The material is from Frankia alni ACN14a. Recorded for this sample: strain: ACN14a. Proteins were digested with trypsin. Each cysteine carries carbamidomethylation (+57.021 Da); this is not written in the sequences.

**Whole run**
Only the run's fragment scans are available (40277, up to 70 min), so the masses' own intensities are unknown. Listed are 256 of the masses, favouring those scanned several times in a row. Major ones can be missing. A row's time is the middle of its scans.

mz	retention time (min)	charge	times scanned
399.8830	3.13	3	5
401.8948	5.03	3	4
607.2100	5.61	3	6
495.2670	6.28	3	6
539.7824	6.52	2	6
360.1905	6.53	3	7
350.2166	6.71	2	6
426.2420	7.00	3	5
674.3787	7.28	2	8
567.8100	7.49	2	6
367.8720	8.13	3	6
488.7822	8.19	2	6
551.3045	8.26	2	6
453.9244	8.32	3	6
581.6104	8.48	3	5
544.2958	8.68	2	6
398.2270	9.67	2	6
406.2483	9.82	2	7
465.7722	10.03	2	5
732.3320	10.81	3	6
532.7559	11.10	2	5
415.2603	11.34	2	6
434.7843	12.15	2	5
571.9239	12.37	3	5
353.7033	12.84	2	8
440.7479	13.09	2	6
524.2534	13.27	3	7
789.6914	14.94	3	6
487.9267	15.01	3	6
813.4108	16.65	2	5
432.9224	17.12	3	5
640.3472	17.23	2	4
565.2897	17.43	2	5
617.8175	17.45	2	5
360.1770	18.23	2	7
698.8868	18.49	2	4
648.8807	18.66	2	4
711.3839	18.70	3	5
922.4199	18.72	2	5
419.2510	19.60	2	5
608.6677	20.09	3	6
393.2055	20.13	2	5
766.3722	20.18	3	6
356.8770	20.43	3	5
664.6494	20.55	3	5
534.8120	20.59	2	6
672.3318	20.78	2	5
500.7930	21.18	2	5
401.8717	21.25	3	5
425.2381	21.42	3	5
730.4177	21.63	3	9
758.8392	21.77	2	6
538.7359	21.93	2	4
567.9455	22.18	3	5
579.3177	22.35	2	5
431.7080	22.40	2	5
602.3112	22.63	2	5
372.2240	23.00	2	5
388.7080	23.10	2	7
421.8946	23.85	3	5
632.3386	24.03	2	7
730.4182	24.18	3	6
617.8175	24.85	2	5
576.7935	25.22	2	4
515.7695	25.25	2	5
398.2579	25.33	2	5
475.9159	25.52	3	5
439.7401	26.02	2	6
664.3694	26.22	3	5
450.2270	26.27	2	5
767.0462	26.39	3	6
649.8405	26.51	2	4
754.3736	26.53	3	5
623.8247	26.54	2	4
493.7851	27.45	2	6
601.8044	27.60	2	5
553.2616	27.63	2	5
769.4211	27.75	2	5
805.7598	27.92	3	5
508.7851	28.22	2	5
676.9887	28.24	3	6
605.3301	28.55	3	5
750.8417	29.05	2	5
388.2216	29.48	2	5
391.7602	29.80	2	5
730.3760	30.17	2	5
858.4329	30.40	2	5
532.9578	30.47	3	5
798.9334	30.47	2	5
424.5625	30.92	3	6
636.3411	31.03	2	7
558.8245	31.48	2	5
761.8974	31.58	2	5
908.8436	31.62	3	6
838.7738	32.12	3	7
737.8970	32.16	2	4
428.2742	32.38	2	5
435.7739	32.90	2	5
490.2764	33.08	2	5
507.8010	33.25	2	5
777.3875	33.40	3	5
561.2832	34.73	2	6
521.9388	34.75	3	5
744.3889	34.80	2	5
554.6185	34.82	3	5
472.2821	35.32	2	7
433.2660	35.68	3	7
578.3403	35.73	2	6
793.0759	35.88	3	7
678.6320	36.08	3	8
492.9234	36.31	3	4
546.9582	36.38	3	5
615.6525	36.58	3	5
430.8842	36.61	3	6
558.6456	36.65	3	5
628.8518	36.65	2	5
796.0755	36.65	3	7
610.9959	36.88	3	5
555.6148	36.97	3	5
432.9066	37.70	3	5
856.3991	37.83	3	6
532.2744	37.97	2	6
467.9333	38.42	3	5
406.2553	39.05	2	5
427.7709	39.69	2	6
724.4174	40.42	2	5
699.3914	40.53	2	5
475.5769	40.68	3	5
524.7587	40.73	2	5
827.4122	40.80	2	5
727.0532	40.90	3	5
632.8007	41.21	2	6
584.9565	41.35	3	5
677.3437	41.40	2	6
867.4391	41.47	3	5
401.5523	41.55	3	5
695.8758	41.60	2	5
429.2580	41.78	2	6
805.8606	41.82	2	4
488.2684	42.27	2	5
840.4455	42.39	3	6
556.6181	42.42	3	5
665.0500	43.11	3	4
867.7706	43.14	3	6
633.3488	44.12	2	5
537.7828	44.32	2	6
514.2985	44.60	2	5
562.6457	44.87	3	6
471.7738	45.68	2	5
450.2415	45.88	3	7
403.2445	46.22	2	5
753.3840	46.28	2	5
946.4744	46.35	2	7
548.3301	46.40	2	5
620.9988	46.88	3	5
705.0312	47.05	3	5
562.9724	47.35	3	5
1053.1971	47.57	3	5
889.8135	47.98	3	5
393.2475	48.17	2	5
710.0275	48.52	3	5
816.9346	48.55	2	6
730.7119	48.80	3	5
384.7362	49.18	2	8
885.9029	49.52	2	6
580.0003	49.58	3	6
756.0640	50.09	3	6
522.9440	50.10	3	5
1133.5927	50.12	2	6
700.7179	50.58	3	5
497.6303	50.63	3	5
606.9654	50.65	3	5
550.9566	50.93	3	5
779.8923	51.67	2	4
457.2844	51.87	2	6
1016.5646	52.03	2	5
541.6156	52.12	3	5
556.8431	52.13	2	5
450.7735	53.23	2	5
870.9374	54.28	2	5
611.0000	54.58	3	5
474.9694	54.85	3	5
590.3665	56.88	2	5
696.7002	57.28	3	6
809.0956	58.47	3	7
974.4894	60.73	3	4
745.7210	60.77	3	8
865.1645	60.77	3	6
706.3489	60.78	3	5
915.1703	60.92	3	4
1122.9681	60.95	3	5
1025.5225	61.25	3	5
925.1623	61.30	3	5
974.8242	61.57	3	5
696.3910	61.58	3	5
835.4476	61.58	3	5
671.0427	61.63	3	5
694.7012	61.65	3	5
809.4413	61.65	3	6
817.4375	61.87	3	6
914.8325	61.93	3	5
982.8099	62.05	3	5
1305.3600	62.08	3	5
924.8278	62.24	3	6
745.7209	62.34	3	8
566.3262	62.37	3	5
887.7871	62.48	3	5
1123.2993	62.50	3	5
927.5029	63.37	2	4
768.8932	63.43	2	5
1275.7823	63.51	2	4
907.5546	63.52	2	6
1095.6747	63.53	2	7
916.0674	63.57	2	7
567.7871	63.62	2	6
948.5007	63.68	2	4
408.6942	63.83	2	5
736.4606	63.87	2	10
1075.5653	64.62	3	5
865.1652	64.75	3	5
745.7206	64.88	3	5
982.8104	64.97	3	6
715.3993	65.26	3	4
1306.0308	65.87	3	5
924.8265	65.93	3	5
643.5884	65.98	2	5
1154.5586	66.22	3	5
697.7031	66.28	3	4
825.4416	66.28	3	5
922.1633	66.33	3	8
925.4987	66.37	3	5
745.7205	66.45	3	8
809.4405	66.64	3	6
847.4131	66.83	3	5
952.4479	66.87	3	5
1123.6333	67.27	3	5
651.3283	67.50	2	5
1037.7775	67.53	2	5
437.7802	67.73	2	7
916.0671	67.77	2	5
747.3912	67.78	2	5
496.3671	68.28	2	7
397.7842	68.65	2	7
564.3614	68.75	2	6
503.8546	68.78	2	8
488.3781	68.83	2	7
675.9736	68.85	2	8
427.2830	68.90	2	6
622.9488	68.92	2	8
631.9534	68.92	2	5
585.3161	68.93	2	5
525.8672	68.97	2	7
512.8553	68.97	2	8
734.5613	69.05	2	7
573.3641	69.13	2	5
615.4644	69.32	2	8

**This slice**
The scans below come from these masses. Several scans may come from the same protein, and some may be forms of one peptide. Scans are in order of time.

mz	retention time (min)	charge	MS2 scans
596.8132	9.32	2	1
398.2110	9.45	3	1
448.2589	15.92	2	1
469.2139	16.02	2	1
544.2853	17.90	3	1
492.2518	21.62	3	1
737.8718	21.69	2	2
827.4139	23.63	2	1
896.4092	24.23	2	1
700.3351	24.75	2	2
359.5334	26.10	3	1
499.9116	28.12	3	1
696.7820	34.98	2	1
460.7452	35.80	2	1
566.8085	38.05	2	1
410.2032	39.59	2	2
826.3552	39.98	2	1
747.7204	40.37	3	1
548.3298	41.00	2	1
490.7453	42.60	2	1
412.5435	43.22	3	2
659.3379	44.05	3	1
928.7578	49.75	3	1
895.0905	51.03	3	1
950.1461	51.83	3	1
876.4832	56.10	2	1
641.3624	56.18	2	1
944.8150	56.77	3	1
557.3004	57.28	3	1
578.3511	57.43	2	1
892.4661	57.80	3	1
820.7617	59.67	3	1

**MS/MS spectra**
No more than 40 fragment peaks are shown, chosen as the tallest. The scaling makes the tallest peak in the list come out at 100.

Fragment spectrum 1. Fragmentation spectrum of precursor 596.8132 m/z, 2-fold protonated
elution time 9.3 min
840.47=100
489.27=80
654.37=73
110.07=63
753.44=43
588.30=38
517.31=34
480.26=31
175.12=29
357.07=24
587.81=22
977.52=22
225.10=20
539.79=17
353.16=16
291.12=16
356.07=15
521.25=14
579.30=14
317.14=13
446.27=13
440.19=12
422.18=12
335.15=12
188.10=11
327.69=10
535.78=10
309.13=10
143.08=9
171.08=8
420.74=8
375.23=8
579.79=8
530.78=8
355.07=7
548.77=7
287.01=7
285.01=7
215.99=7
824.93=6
Peak assignments: 110.07: imm(H), 143.08: int AA, 175.12: y1, 188.10: a2, 225.10: int HS, 327.69: y6(2+), 335.15: b3-18, 353.16: b3, 375.23: y3, 420.74: y8(2+), 422.18: b4-18, 440.19: b4, 446.27: y4, 480.26: y9-18(2+), 489.27: y9(2+), 517.31: y5, 521.25: b5-18, 530.78: y10-18(2+), 539.79: y10(2+), 587.81: prec-18(2+), 588.30: prec-17(2+), 654.37: y6, 753.44: y7, 840.47: y8, 977.52: y9
What it could be:
1. NTHSVHAASLR: 99%
From: Dihydroxy-acid dehydratase (ilvD, Q0RAS3)

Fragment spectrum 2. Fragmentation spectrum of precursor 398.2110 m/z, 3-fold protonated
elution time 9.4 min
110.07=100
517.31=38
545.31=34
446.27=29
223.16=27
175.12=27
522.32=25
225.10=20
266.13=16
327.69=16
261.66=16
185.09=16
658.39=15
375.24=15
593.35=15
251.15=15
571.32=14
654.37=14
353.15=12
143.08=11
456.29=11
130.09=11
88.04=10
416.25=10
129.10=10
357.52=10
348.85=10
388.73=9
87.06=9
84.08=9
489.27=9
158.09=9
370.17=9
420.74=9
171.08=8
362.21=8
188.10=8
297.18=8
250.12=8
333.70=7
Same neutral mass as scan 1, at another charge and at about the same time. Shared peaks include that scan's y1, y3, y4, y5, y6, y6(2+), y8(2+) and y9(2+).
Peak assignments: 87.06: a1, 110.07: imm(H), 143.08: int AA, 158.09: y1-17, 175.12: y1, 188.10: a2, 225.10: int HS, 327.69: y6(2+), 375.24: y3, 420.74: y8(2+), 446.27: y4, 489.27: y9(2+), 517.31: y5, 654.37: y6
What it could be:
1. NTHSVHAASLR: 99%
From: Dihydroxy-acid dehydratase (ilvD, Q0RAS3)

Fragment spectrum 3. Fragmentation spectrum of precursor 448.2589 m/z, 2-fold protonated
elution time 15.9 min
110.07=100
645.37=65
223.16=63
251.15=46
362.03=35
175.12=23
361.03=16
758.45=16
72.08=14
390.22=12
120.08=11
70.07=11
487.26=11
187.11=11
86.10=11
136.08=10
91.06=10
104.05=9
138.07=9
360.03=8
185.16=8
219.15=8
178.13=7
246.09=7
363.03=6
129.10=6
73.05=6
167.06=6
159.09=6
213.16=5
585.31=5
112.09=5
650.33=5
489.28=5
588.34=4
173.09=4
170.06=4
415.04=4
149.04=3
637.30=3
Peak assignments: 72.08: imm(V), 86.10: imm(L/I), 110.07: imm(H), 112.09: imm(R-17), 175.12: y1, 223.16: a2, 251.15: b2, 489.28: y4, 588.34: y5, 645.37: y6, 758.45: y7
What it could be:
1. HLGVTNVR: 99%
From: Lipid/polyisoprenoid-binding YceI-like domain-containing protein (FRAAL3574, Q0RJU3)

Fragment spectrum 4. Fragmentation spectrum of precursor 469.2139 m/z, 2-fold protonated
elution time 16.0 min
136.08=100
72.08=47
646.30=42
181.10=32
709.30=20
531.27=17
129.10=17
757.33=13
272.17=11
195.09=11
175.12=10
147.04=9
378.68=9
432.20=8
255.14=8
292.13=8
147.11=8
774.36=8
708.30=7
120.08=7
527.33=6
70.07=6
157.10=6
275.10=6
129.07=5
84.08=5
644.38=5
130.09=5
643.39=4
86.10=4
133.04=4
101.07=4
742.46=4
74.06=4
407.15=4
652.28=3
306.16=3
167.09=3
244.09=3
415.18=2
Peak assignments: 70.07: imm(P), 72.08: imm(V), 101.07: imm(Q), 133.04: imm(C(cam)), 136.08: imm(Y), 175.12: y1, 244.09: int QD, 255.14: y2-17, 272.17: y2, 275.10: b2-17, 292.13: b2, 378.68: y6-18(2+), 407.15: b3, 415.18: y3-17, 432.20: y3, 531.27: y4, 646.30: y5, 757.33: y6-17, 774.36: y6
What it could be:
1. YQDVCPR: 99%
From: Amidohydrolase-related domain-containing protein (FRAAL3237, Q0RKS4)

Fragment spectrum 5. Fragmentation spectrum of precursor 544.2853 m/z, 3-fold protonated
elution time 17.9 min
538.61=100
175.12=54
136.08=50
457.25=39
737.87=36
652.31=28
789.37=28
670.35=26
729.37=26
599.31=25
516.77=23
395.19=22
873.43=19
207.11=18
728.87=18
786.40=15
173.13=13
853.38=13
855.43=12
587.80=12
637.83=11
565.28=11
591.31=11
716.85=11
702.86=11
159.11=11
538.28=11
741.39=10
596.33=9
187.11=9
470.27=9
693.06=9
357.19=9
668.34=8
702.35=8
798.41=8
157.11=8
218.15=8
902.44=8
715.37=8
Peak assignments: 136.08: imm(Y), 157.11: y1-18, 175.12: y1, 357.19: b3, 457.25: y4, 470.27: b4, 516.77: y10(2+), 538.28: prec-18(3+), 538.61: prec-17(3+), 587.80: b11(2+), 596.33: y5-17, 599.31: b5, 637.83: y12(2+), 670.35: b6, 702.35: y13(2+), 728.87: b14(2+), 729.37: y14-17(2+), 737.87: y14(2+), 741.39: b7, 798.41: b8, 855.43: b9, 873.43: y8-17
What it could be:
1. RAELEAAGGYRPANR: 99%
From: Dihydroxy-acid dehydratase (ilvD, Q0RAS3)

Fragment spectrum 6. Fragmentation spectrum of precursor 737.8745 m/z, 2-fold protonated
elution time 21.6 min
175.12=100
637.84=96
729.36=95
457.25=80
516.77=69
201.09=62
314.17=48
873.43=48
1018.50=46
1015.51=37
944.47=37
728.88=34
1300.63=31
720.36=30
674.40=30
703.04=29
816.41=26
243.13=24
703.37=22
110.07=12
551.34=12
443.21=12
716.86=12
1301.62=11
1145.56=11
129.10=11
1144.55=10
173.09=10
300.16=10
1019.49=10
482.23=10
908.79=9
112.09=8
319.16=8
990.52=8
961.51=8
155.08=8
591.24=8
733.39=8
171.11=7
Relative to scan 5, this peptide measures about 156.10 Da lighter. Shared peaks include that scan's y1, y4, y10(2+) and y12(2+). Shifted by that mass: that scan's b3 to 201.09 (b2 here), b4 to 314.17 (b3 here), b5 to 443.21 (b4 here).
Peak assignments: 112.09: imm(R-17), 173.09: a2, 175.12: y1, 201.09: b2, 243.13: int EL, 314.17: b3, 443.21: b4, 457.25: y4, 516.77: y10(2+), 637.84: y12(2+), 728.88: prec-18(2+), 729.36: prec-17(2+), 816.41: y7-17, 873.43: y8-17, 944.47: y9-17, 961.51: y9, 1015.51: y10-17, 1018.50: b10, 1144.55: y11-17, 1145.56: y11-17+i, 1300.63: b13
What it could be:
1. AELEAAGGYRPANR: 90%
From: Dihydroxy-acid dehydratase (ilvD, Q0RAS3)

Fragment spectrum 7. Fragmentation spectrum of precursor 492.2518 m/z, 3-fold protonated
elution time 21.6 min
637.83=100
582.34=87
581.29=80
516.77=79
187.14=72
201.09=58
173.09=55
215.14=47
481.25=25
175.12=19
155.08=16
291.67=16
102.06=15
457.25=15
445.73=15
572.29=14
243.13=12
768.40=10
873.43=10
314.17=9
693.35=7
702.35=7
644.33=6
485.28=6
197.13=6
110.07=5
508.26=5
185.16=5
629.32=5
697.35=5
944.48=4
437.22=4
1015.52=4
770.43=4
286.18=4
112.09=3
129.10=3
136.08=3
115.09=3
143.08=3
Same neutral mass as scan 6, at another charge and at about the same time. The peaks in common include scan 6's b2, b3, y1, y4, y10(2+) and y12(2+).
Peak assignments: 102.06: imm(E), 112.09: imm(R-17), 115.09: int AA-28, 136.08: imm(Y), 143.08: int AA, 173.09: a2, 175.12: y1, 201.09: b2, 215.14: int EL-28, 243.13: int EL, 286.18: a3, 314.17: b3, 437.22: y8-17(2+), 445.73: y8(2+), 457.25: y4, 481.25: y9(2+), 508.26: y10-17(2+), 516.77: y10(2+), 572.29: y11-18(2+), 581.29: y11(2+), 629.32: y12-17(2+), 637.83: y12(2+), 693.35: y13-18(2+), 702.35: y13(2+), 873.43: y8-17, 944.48: y9-17
What it could be:
1. AELEAAGGYRPANR: 99%
From: Dihydroxy-acid dehydratase (ilvD, Q0RAS3)

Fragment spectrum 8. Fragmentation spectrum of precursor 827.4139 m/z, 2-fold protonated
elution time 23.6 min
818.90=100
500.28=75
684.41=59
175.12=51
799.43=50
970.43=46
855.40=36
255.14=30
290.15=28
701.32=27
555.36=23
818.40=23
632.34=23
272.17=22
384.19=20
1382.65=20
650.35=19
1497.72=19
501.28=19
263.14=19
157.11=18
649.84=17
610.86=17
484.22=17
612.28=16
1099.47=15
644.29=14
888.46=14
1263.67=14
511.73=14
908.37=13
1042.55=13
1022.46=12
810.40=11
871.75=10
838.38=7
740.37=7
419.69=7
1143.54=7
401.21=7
Peak assignments: 157.11: y1-18, 175.12: y1, 255.14: y2-17, 272.17: y2, 419.69: b6-17(2+), 555.36: y5, 612.28: b4, 684.41: y6, 740.37: b5, 799.43: y7, 818.40: prec-18(2+), 818.90: prec-17(2+), 838.38: b6-17, 855.40: b6, 970.43: b7, 1042.55: y9, 1099.47: b8, 1382.65: b11, 1497.72: y12
What it could be:
1. RYYEKDDEAVLPR: 99%
From: Dihydroxy-acid dehydratase (ilvD, Q0RAS3)

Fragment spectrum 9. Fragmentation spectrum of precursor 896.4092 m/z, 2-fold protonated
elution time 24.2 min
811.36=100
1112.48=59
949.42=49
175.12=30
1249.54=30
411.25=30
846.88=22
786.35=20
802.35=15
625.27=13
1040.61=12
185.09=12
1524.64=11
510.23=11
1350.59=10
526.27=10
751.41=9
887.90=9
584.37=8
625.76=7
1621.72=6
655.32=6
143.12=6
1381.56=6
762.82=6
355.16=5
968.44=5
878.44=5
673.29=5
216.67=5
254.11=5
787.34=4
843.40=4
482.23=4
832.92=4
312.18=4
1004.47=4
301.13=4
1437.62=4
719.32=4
Peak assignments: 143.12: a2, 175.12: y1, 185.09: int PS, 301.13: int HY, 312.18: y2, 411.25: y3, 510.23: int PSSTH, 526.27: y4, 625.27: y9(2+), 655.32: y5, 673.29: int PSSTHY, 719.32: y11(2+), 762.82: y12(2+), 786.35: y6, 802.35: y13-18(2+), 811.36: y13(2+), 843.40: b8, 846.88: y14(2+), 887.90: prec-17(2+), 949.42: y7, 1112.48: y8, 1249.54: y9, 1350.59: y10, 1381.56: b12, 1437.62: y11, 1524.64: y12, 1621.72: y13
What it could be:
1. VAPSSTHYYMEDVHR: 99%
From: Dihydroxy-acid dehydratase (ilvD, Q0RAS3)

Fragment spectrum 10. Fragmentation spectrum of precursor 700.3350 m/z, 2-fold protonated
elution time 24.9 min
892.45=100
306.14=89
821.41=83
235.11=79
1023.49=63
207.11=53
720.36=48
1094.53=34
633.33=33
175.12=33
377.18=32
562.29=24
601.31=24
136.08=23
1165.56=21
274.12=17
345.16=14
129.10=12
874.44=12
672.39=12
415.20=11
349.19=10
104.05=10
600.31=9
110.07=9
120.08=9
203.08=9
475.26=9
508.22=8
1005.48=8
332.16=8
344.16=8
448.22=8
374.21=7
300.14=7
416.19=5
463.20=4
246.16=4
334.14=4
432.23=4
Peak assignments: 104.05: imm(M), 136.08: imm(Y), 175.12: y1, 203.08: int AM, 207.11: a2, 235.11: b2, 246.16: y2, 274.12: int AAM, 306.14: b3, 345.16: int AAMA, 349.19: a4, 374.21: y4, 377.18: b4, 475.26: y5, 508.22: b5, 562.29: y6, 633.33: y7, 720.36: y8, 821.41: y9, 874.44: y10-18, 892.45: y10, 1005.48: y11-18, 1023.49: y11, 1094.53: y12, 1165.56: y13
What it could be:
1. AYAAMATSASTGAAR: 99%
From: Dihydroxy-acid dehydratase (ilvD, Q0RAS3)

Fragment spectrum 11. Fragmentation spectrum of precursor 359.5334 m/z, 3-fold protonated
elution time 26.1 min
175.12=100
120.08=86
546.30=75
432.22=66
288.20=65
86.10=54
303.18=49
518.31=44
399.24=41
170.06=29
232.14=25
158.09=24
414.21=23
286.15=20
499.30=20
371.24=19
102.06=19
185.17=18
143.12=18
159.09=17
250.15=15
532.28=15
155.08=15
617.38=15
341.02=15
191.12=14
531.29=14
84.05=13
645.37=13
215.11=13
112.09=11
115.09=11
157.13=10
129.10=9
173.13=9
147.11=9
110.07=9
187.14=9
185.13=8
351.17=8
Peak assignments: 84.05: imm(E-18), 86.10: imm(L/I), 102.06: imm(E), 112.09: imm(R-17), 120.08: imm(F), 158.09: y1-17, 175.12: y1, 191.12: b3-18(2+), 215.11: y2-17, 232.14: y2, 286.15: b2, 303.18: y3, 371.24: a3, 399.24: b3, 414.21: y4-18, 432.22: y4, 518.31: a4, 531.29: y5, 546.30: b4, 617.38: a5, 645.37: b5
What it could be:
1. RELFVEAGR: 99%
From: Dihydroxy-acid dehydratase (ilvD, Q0RAS3)

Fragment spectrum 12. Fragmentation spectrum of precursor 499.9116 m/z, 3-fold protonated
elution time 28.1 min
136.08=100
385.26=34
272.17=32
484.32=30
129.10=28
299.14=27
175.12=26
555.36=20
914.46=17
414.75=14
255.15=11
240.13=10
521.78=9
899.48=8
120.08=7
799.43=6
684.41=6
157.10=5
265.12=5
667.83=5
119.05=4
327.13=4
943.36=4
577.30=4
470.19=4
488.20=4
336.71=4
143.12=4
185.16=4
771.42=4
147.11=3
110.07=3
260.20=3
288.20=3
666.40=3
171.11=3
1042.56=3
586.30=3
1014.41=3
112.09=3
Against scan 8, the neutral mass is about 156.10 Da lighter. Shared peaks include scan 8's y1, y2, y5, y6, y7 and y9. Moved by the same mass: that scan's b8 to 943.36 (b7 here).
Peak assignments: 112.09: imm(R-17), 136.08: imm(Y), 143.12: int AV-28, 171.11: int AV, 175.12: y1, 255.15: y2-17, 272.17: y2, 299.14: a2, 327.13: b2, 385.26: y3, 484.32: y4, 488.20: int EKDD, 521.78: y9(2+), 555.36: y5, 577.30: y10-18(2+), 586.30: y10(2+), 666.40: y6-18, 667.83: y11(2+), 684.41: y6, 799.43: y7, 914.46: y8, 943.36: b7, 1014.41: b8, 1042.56: y9
What it could be:
1. YYEKDDEAVLPR: 99%
From: Dihydroxy-acid dehydratase (ilvD, Q0RAS3)

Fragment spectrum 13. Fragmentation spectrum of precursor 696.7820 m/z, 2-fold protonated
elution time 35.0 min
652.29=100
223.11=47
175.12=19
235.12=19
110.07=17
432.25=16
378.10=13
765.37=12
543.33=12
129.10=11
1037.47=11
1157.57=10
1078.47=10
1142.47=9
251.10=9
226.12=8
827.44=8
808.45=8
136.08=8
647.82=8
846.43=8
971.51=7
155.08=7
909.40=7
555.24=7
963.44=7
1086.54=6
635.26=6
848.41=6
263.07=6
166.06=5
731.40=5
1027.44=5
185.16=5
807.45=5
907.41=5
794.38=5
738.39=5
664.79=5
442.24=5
Peak assignments: 136.08: imm(Y), 155.08: int PG, 175.12: y1, 223.11: a2, 251.10: b2, 263.07: int DM[+15.9949], 378.10: int DDM[+15.9949], 555.24: y4, 635.26: y5-17, 652.29: y5, 664.79: prec-64(2+), 765.37: y6, 848.41: y7-64, 963.44: y8-64, 1027.44: y8, 1078.47: y9-64, 1142.47: y9
What it could be:
1. SYDDM[+15.9949]LPGCYR: 99%
From: Amidohydrolase-related domain-containing protein (FRAAL3237, Q0RKS4)

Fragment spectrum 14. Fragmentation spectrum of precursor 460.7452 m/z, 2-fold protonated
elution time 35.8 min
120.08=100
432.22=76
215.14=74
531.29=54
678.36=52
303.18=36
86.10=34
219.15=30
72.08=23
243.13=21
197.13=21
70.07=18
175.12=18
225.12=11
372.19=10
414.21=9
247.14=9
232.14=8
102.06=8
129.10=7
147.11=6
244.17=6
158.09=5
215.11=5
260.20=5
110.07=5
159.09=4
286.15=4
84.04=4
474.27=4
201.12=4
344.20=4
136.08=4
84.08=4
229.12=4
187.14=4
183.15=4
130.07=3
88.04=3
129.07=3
Compared with scan 11, this peptide measures about 156.10 Da lighter. The peaks in common include scan 11's y1, y2, y3, y4 and y5. Moved by the same mass: that scan's b3 to 243.13 (b2 here).
Peak assignments: 72.08: imm(V), 84.04: imm(E-18), 86.10: imm(L/I), 102.06: a1, 120.08: imm(F), 129.07: int AG, 158.09: y1-17, 175.12: y1, 201.12: int VE-28, 215.11: y2-17, 215.14: a2, 219.15: int FV-28, 225.12: b2-18, 229.12: int VE, 232.14: y2, 243.13: b2, 247.14: int FV, 286.15: y3-17, 303.18: y3, 372.19: b3-18, 414.21: y4-18, 432.22: y4, 531.29: y5, 678.36: y6
What it could be:
1. ELFVEAGR: 99%
From: Dihydroxy-acid dehydratase (ilvD, Q0RAS3)

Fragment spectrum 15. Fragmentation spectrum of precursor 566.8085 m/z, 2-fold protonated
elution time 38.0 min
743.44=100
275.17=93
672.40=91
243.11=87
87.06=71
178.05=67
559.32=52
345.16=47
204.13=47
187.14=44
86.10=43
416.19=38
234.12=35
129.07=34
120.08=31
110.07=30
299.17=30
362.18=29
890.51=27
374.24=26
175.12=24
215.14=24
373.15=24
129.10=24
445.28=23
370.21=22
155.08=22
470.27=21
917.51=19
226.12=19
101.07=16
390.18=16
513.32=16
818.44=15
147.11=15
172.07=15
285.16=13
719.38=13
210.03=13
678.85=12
Peak assignments: 86.10: imm(L/I), 87.06: imm(N), 101.07: a2, 120.08: imm(F), 129.07: b2, 129.10: y1-18, 147.11: y1, 172.07: int GN, 204.13: y2, 243.11: b3, 275.17: y3, 285.16: int NAV, 299.17: int ALN, 362.18: a4, 370.21: int ALNA, 373.15: b4-17, 374.24: y4, 390.18: b4, 445.28: y5, 559.32: y6, 672.40: y7, 743.44: y8, 890.51: y9
What it could be:
1. AGNFALNAVAGK: 99%
From: Amidohydrolase-related domain-containing protein (FRAAL3237, Q0RKS4)

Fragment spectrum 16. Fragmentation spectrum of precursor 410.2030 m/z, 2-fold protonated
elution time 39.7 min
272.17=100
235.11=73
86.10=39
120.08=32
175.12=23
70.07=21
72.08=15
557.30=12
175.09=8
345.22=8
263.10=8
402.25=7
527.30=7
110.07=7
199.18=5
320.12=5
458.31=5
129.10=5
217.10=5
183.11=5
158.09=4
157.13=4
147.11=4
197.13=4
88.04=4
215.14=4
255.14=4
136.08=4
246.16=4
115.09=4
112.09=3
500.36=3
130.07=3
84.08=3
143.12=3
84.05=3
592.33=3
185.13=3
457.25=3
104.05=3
Peak assignments: 70.07: imm(P), 86.10: imm(L/I), 88.04: a1, 112.09: imm(R-17), 120.08: imm(F), 158.09: y1-17, 175.12: y1, 235.11: a2, 255.14: y2-17, 263.10: b2, 272.17: y2, 320.12: b3, 557.30: y5
What it could be:
1. DFGLDPR: 90%
From: Amidohydrolase-related domain-containing protein (FRAAL3237, Q0RKS4)

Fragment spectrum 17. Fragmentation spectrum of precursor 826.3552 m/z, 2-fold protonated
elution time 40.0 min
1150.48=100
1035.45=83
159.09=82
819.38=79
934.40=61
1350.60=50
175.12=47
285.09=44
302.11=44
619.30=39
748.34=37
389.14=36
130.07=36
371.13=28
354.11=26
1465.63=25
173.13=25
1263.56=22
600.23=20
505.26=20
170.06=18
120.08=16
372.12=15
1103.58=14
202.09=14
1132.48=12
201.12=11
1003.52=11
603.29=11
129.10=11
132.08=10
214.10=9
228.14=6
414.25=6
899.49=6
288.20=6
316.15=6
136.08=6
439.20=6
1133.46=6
Peak assignments: 159.09: imm(W), 173.13: int SL-28, 175.12: y1, 201.12: int SL, 288.20: y2, 302.11: b2, 316.15: int DSL, 371.13: b3-18, 389.14: b3, 505.26: y4, 619.30: y5, 748.34: y6, 819.38: y7, 934.40: y8, 1035.45: y9, 1132.48: y10-18, 1133.46: y10-17, 1150.48: y10, 1263.56: y11, 1350.60: y12, 1465.63: y13
What it could be:
1. WDSLDTDAENGCIR: 99%
From: Dihydroxy-acid dehydratase (ilvD, Q0RAS3)

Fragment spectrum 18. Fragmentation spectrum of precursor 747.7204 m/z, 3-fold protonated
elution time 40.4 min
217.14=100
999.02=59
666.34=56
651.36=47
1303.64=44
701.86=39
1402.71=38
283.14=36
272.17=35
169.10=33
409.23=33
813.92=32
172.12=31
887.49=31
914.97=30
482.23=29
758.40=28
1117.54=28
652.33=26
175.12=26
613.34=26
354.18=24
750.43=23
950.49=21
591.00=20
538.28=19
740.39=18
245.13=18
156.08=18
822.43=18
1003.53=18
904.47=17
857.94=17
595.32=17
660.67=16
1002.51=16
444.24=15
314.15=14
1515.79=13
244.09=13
Peak assignments: 169.10: int PA, 175.12: y1, 217.14: a2, 245.13: b2, 272.17: y2, 283.14: int PAN, 314.15: int NAQ, 354.18: int PANA, 409.23: y3, 444.24: y7(2+), 482.23: int PANAQ, 538.28: y4, 595.32: int PANAQI, 651.36: y5, 652.33: y11(2+), 666.34: y18(3+), 701.86: y12(2+), 750.43: y6, 758.40: y13(2+), 813.92: y14-17(2+), 822.43: y14(2+), 857.94: y15(2+), 887.49: y7, 914.97: y16(2+), 950.49: y17(2+), 999.02: y18(2+), 1002.51: y8, 1003.53: y8+i, 1117.54: y9, 1303.64: y11, 1402.71: y12, 1515.79: y13
What it could be:
1. MLPANAQIVSVDDHVIEHPR: 99%
From: Amidohydrolase-related domain-containing protein (FRAAL3237, Q0RKS4)

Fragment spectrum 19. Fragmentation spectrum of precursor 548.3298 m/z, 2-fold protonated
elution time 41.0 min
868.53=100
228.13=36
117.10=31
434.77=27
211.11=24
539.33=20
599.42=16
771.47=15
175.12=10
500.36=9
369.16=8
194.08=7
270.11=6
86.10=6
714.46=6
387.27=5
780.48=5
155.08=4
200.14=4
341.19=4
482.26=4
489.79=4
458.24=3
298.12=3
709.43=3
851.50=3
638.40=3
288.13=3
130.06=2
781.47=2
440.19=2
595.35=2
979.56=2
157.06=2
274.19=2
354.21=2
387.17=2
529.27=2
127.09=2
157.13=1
Peak assignments: 86.10: imm(L/I), 127.09: int PG-28, 155.08: int PG, 175.12: y1, 200.14: a2, 211.11: b2-17, 228.13: b2, 270.11: int PGD, 274.19: y2, 387.27: y3, 434.77: y8(2+), 482.26: int PGDVI, 489.79: y9-18(2+), 500.36: y4, 539.33: prec-18(2+), 595.35: int PGDVII, 599.42: y5, 714.46: y6, 771.47: y7, 851.50: y8-17, 868.53: y8, 979.56: y9-17
What it could be:
1. VQPGDVIIVR: 99%
From: Dihydroxy-acid dehydratase (ilvD, Q0RAS3)
Probably mixed in: EWAAVPAPVR (2+, m/z 548.30): 387.17: b3, 638.40: y6, 709.43: y7, 780.48: y8

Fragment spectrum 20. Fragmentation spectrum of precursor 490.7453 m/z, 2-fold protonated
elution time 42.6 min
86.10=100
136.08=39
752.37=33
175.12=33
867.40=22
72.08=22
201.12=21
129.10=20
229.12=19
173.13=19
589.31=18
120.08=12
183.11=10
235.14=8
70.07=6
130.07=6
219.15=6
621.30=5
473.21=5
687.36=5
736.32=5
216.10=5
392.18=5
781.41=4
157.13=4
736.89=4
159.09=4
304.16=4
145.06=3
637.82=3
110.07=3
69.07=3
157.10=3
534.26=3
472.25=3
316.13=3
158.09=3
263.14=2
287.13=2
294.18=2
Peak assignments: 72.08: imm(V), 86.10: imm(L/I), 136.08: imm(Y), 158.09: y1-17, 159.09: imm(W), 175.12: y1, 201.12: a2, 229.12: b2, 235.14: int YV-28, 263.14: int YV, 287.13: y2-17, 304.16: y2, 316.13: int WE, 392.18: b3, 473.21: y3-17, 589.31: y4, 752.37: y5, 867.40: y6
What it could be:
1. IDYVWER: 99%
From: Amidohydrolase-related domain-containing protein (FRAAL3237, Q0RKS4)

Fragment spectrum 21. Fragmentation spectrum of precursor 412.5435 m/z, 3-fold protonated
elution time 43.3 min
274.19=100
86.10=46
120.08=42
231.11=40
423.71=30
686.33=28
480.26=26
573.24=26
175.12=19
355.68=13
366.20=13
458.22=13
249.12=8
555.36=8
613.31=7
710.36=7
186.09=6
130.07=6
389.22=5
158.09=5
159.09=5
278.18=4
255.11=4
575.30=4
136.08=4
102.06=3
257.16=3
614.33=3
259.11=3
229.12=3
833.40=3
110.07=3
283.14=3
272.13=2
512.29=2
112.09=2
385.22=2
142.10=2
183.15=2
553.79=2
Peak assignments: 86.10: imm(L/I), 102.06: a1, 112.09: imm(R-17), 120.08: imm(F), 158.09: y1-17, 159.09: imm(W), 175.12: y1, 229.12: int LD, 249.12: a2, 257.16: y2-17, 259.11: b2-18, 272.13: int DR, 274.19: y2, 366.20: y5(2+), 385.22: int LDR, 389.22: y3, 423.71: y6(2+), 458.22: int DRW, 480.26: y7(2+), 553.79: y8(2+), 573.24: int DRWD
What it could be:
1. EFLDRWDVR: 99%
From: Dihydroxy-acid dehydratase (ilvD, Q0RAS3)

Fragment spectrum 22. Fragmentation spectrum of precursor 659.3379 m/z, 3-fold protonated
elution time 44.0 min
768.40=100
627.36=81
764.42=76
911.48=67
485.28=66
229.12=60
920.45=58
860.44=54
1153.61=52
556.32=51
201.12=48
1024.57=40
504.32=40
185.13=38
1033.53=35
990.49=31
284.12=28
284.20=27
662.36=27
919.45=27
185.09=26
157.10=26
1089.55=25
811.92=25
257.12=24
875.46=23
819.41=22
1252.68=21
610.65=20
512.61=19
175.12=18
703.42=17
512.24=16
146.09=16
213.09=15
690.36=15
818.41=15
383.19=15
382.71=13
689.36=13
Peak assignments: 157.10: int GV, 175.12: y1, 185.09: int PS, 201.12: int VE-28, 213.09: int PD, 229.12: int VE, 257.12: b3, 284.12: int PDA, 382.71: y8(2+), 383.19: int PDAV, 485.28: y5, 512.24: int PDAVE, 556.32: y6, 627.36: y7, 662.36: y13(2+), 764.42: y8, 768.40: y15(2+), 811.92: y16(2+), 860.44: y17(2+), 911.48: y9, 1024.57: y10, 1153.61: y11, 1252.68: y12
What it could be:
1. GAQPSPDAVELFHAAPGGVR: 99%
From: Dihydroxy-acid dehydratase (ilvD, Q0RAS3)

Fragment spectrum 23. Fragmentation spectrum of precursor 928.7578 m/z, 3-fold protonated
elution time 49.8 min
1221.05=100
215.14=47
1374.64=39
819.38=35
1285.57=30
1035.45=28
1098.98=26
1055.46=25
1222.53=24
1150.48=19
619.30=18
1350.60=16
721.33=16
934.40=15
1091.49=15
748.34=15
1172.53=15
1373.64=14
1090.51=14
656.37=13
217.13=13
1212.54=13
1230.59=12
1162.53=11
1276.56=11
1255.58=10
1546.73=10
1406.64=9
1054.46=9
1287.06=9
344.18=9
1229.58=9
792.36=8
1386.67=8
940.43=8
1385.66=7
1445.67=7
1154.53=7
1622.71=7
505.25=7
Compared with scan 17, this peptide measures about 1132.56 Da heavier. Recurring here: scan 17's y4, y5, y6, y7, y8, y9, y10 and y12.
Peak assignments: 215.14: b2, 344.18: b3, 505.25: y4, 619.30: y5, 748.34: y6, 819.38: y7, 934.40: y8, 1035.45: y9, 1055.46: y18(2+), 1098.98: y19(2+), 1150.48: y10, 1172.53: y20(2+), 1212.54: y21-17(2+), 1221.05: y21(2+), 1276.56: y22-18(2+), 1285.57: y22(2+), 1350.60: y12
What it could be:
1. TIEPFSSTNRWDSLDTDAENGCIR: 99%
From: Dihydroxy-acid dehydratase (ilvD, Q0RAS3)

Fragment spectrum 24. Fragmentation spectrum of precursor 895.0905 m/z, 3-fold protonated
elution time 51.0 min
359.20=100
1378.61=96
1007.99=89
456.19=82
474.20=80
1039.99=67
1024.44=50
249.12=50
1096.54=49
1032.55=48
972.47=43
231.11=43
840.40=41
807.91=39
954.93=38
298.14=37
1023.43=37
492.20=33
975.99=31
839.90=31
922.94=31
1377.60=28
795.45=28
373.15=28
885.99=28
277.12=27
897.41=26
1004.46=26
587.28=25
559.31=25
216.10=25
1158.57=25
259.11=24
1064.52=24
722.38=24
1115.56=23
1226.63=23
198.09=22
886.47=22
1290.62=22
Peak assignments: 198.09: int NT-18, 216.10: int NT, 249.12: a2, 259.11: b2-18, 277.12: b2, 359.20: y3, 373.15: b3-18, 474.20: b4-18, 492.20: b4, 559.31: y5, 587.28: b5-18, 722.38: y6, 839.90: y16(2+), 840.40: y16(2+)+i, 897.41: y17(2+), 954.93: y18(2+), 972.47: y19-64(2+), 1004.46: y19(2+), 1032.55: y10-64, 1039.99: y20(2+), 1096.54: y10, 1290.62: y12
What it could be:
1. EFNTIAVDDGIAM[+15.9949]GHGGM[+15.9949]LYSLPSR: 99%
From: Dihydroxy-acid dehydratase (ilvD, Q0RAS3)

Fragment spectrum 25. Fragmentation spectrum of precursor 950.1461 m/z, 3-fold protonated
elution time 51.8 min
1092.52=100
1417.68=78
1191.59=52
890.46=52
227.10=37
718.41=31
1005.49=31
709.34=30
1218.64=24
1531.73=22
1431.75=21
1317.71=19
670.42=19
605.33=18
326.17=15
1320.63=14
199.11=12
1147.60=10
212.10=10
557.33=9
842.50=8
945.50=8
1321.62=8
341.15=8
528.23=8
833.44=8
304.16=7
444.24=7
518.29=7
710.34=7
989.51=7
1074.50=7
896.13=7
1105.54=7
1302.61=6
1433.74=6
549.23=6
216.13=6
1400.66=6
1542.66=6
Peak assignments: 199.11: b2-17, 212.10: int NP, 216.13: b2, 227.10: int PE, 304.16: y2, 326.17: int PEV, 341.15: int NPE, 518.29: y4, 528.23: int PEVSD, 557.33: b5, 605.33: y5, 670.42: b6, 709.34: y13(2+), 718.41: y6, 833.44: y7, 842.50: b8, 890.46: y8, 1005.49: y9, 1074.50: y10-18, 1092.52: y10, 1147.60: b11, 1191.59: y11, 1218.64: b12, 1302.61: y12-18, 1317.71: b13, 1320.63: y12, 1400.66: y13-17, 1417.68: y13, 1431.75: b14, 1531.73: y14
What it could be:
1. SKLDLITAM[+15.9949]SAAVNPEVSDGDLSTIER: 99%
From: Dihydroxy-acid dehydratase (ilvD, Q0RAS3)

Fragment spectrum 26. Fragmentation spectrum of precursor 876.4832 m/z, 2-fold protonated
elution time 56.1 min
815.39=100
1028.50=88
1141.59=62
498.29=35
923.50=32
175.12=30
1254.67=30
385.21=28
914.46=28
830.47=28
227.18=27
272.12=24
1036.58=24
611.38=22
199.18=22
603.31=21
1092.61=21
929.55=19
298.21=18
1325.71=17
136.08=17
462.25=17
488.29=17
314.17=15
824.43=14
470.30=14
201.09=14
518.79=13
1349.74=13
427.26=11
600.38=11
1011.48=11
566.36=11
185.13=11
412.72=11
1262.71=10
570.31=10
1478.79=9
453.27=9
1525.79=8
Peak assignments: 175.12: y1, 185.13: int LA, 199.18: a2, 201.09: int AE, 227.18: b2, 272.12: int AEA, 298.21: b3, 314.17: int LAE, 385.21: int LAEA, 427.26: b4, 470.30: a5, 488.29: y4, 498.29: b5, 603.31: y5, 611.38: b6, 815.39: y7, 914.46: y8, 1011.48: y9-17, 1028.50: y9, 1141.59: y10, 1254.67: y11, 1325.71: y12, 1525.79: y14
What it could be:
1. LLAEALINVPDDEALR: 99%
From: Amidohydrolase-related domain-containing protein (FRAAL3237, Q0RKS4)

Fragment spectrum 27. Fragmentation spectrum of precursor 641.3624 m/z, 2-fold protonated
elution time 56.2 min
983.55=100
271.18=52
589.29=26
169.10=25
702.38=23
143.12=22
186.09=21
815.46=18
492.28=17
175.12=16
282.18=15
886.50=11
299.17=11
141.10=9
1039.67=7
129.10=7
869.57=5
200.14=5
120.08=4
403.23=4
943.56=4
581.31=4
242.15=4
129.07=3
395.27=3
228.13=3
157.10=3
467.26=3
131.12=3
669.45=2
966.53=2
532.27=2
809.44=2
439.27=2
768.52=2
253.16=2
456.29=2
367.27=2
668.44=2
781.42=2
Peak assignments: 129.07: b2, 141.10: int PA-28, 169.10: int PA, 175.12: y1, 186.09: b3, 228.13: int GGI, 271.18: a4, 282.18: int IPA, 299.17: b4, 395.27: int IPAI, 403.23: y3, 439.27: a6, 467.26: b6, 492.28: y9(2+), 532.27: y4, 589.29: y5, 702.38: y6, 815.46: y7, 886.50: y8, 966.53: y9-17, 983.55: y9
What it could be:
1. AGGIPAILGELDR: 99%
From: Dihydroxy-acid dehydratase (ilvD, Q0RAS3)

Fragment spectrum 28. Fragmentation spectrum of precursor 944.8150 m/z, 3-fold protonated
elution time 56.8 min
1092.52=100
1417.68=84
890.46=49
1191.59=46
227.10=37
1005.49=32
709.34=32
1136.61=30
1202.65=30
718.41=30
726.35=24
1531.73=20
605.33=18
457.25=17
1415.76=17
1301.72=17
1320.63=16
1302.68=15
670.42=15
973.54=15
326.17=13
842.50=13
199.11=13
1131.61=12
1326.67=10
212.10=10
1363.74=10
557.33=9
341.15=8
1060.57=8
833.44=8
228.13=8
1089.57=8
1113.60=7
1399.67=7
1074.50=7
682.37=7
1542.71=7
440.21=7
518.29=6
Against scan 25, the neutral mass is about 15.99 Da lighter. The peaks in common include scan 25's y8, y9, y10, y11, y12, y13, y13(2+) and y14. Moved by the same mass: that scan's b11 to 1131.61, b12 to 1202.65, b13 to 1301.72, b14 to 1415.76.
Peak assignments: 199.11: b2-17, 212.10: int NP, 227.10: int PE, 326.17: int PEV, 341.15: int NPE, 440.21: int VNPE, 518.29: y4, 557.33: b5, 605.33: y5, 670.42: b6, 709.34: y13(2+), 718.41: y6, 833.44: y7, 842.50: b8, 890.46: y8, 973.54: b9, 1005.49: y9, 1060.57: b10, 1074.50: y10-18, 1092.52: y10, 1113.60: b11-18, 1131.61: b11, 1191.59: y11, 1202.65: b12, 1301.72: b13, 1320.63: y12, 1399.67: y13-18, 1415.76: b14, 1417.68: y13, 1531.73: y14
What it could be:
1. SKLDLITAMSAAVNPEVSDGDLSTIER: 99%
From: Dihydroxy-acid dehydratase (ilvD, Q0RAS3)

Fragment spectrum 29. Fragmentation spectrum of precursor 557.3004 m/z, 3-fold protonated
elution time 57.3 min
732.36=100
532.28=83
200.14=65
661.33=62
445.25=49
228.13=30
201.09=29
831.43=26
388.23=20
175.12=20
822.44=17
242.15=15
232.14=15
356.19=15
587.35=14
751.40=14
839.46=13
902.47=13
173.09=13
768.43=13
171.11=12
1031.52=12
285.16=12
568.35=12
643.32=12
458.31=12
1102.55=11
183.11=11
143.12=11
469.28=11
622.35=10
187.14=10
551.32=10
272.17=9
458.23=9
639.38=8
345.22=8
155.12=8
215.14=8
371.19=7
Peak assignments: 143.12: int LG-28, 171.11: int LG, 173.09: int AE-28, 175.12: y1, 200.14: a2, 201.09: int AE, 228.13: b2, 232.14: y2, 242.15: int LGA, 285.16: b3, 356.19: b4, 371.19: int VAEA, 388.23: y4, 445.25: y5, 469.28: b5, 532.28: y6, 551.32: b6-17, 568.35: b6, 622.35: b7-17, 639.38: b7, 643.32: y7-18, 661.33: y7, 732.36: y8, 751.40: b8-17, 768.43: b8, 822.44: b9-17, 831.43: y9, 839.46: b9, 902.47: y10, 1102.55: y12
What it could be:
1. NLGALVAEAVAESGGVGR: 99%
From: Dihydroxy-acid dehydratase (ilvD, Q0RAS3)

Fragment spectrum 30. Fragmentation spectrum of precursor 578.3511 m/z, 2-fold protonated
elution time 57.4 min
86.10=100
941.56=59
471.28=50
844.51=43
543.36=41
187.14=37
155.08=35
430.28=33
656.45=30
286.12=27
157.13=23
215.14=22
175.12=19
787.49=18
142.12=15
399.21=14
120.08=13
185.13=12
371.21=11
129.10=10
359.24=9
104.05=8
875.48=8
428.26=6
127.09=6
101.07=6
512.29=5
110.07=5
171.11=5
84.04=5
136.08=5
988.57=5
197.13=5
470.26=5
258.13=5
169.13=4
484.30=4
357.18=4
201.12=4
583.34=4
Peak assignments: 86.10: imm(L/I), 104.05: imm(M), 127.09: int PG-28, 155.08: int PG, 157.13: int LA-28, 175.12: y1, 185.13: int LA, 187.14: a2, 197.13: b2-18, 215.14: b2, 359.24: y3, 399.21: int PGML, 430.28: y4, 471.28: y9(2+), 512.29: int PGMLL, 543.36: y5, 656.45: y6, 787.49: y7, 844.51: y8, 941.56: y9
What it could be:
1. ITPGMLLAALR: 99%
From: Dihydroxy-acid dehydratase (ilvD, Q0RAS3)

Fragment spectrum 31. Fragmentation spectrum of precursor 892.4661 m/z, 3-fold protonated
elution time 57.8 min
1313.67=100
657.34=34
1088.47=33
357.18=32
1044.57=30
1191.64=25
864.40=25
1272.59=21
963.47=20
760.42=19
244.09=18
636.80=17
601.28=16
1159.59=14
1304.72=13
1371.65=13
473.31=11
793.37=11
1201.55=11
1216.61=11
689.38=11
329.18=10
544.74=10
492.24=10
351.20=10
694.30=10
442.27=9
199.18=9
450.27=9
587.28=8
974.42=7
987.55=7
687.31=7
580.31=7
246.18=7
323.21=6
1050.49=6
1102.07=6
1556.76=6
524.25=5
Peak assignments: 244.09: int EGG, 246.18: y2, 357.18: int EGGL, 473.31: y5, 524.25: b5, 544.74: b11(2+), 601.28: b12(2+), 636.80: b13(2+), 687.31: b6, 689.38: y7, 760.42: y8, 974.42: b9, 987.55: y10, 1044.57: y11, 1088.47: b11, 1191.64: y12, 1201.55: b12, 1272.59: b13, 1304.72: y13, 1371.65: b14
What it could be:
1. SVEHAYSAEGGLAVLFGNLATDGAVVK: 90%
From: Dihydroxy-acid dehydratase (ilvD, Q0RAS3)

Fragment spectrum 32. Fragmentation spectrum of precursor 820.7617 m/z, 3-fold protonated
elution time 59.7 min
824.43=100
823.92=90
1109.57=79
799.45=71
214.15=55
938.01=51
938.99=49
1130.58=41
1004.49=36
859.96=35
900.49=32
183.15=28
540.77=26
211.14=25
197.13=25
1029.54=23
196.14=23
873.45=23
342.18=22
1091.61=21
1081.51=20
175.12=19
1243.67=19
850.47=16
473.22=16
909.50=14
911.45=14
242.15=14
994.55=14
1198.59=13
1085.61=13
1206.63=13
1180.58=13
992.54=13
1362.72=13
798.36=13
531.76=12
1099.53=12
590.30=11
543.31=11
Peak assignments: 175.12: y1, 214.15: a2, 242.15: b2, 342.18: int PLM, 473.22: int PLMM, 543.31: y10(2+), 823.92: y14(2+), 824.43: y14(2+)+i, 873.45: y15(2+), 1004.49: y17(2+), 1085.61: y10, 1109.57: y19(2+)
What it could be:
1. QIPLMMVPYWDVEAAAAEIRR at M+1: 90%
From: Amidohydrolase-related domain-containing protein (FRAAL3237, Q0RKS4)

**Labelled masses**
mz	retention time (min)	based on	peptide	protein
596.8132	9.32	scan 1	NTHSVHAASLR	ilvD
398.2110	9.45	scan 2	NTHSVHAASLR	ilvD
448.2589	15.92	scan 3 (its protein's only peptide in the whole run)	HLGVTNVR	Lipid/polyisoprenoid-binding YceI-like domain-containing protein (Q0RJU3) (rests on one peptide)
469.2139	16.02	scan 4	YQDVCPR	Amidohydrolase-related domain-containing protein (Q0RKS4)
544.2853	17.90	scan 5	RAELEAAGGYRPANR	ilvD
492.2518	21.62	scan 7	AELEAAGGYRPANR	ilvD
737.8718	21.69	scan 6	AELEAAGGYRPANR	ilvD
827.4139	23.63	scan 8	RYYEKDDEAVLPR	ilvD
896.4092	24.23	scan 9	VAPSSTHYYMEDVHR	ilvD
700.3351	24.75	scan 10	AYAAMATSASTGAAR	ilvD
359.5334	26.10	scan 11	RELFVEAGR	ilvD
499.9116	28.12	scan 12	YYEKDDEAVLPR	ilvD
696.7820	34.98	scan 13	SYDDM[+15.9949]LPGCYR	Amidohydrolase-related domain-containing protein (Q0RKS4)
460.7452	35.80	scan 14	ELFVEAGR	ilvD
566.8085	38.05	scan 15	AGNFALNAVAGK	Amidohydrolase-related domain-containing protein (Q0RKS4)
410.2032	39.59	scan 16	DFGLDPR	Amidohydrolase-related domain-containing protein (Q0RKS4)
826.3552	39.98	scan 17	WDSLDTDAENGCIR	ilvD
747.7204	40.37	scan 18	MLPANAQIVSVDDHVIEHPR	Amidohydrolase-related domain-containing protein (Q0RKS4)
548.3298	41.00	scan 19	VQPGDVIIVR	ilvD
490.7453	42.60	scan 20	IDYVWER	Amidohydrolase-related domain-containing protein (Q0RKS4)
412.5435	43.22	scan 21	EFLDRWDVR	ilvD
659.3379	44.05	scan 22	GAQPSPDAVELFHAAPGGVR	ilvD
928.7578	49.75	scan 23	TIEPFSSTNRWDSLDTDAENGCIR	ilvD
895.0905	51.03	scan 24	EFNTIAVDDGIAM[+15.9949]GHGGM[+15.9949]LYSLPSR	ilvD
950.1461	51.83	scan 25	SKLDLITAM[+15.9949]SAAVNPEVSDGDLSTIER	ilvD
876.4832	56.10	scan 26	LLAEALINVPDDEALR	Amidohydrolase-related domain-containing protein (Q0RKS4)
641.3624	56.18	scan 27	AGGIPAILGELDR	ilvD
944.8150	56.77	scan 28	SKLDLITAMSAAVNPEVSDGDLSTIER	ilvD
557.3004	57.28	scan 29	NLGALVAEAVAESGGVGR	ilvD
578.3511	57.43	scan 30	ITPGMLLAALR	ilvD
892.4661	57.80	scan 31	SVEHAYSAEGGLAVLFGNLATDGAVVK	ilvD
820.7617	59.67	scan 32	QIPLMMVPYWDVEAAAAEIRR at M+1	Amidohydrolase-related domain-containing protein (Q0RKS4)

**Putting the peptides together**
- Scans 1, 2, 5, 6, 7, 8, 9, 10, 11, 12, 14, 17, 19, 21, 22, 23, 24, 25, 27, 28, 29, 30 and 31: 20 peptides of Dihydroxy-acid dehydratase (ilvD, Q0RAS3). These scans cover residues 41-83, 111-121, 148-174, 217-225, 233-245, 302-329, 336-426, 459-468, 558-572 and 582-596 of its 603 residues.
- Scans 4, 13, 15, 16, 18, 20, 26 and 32: 8 peptides of Amidohydrolase-related domain-containing protein (FRAAL3237, Q0RKS4). These scans cover residues 1-20, 30-36, 54-65, 69-86, 148-168, 280-286 and 348-363 of its 379 residues.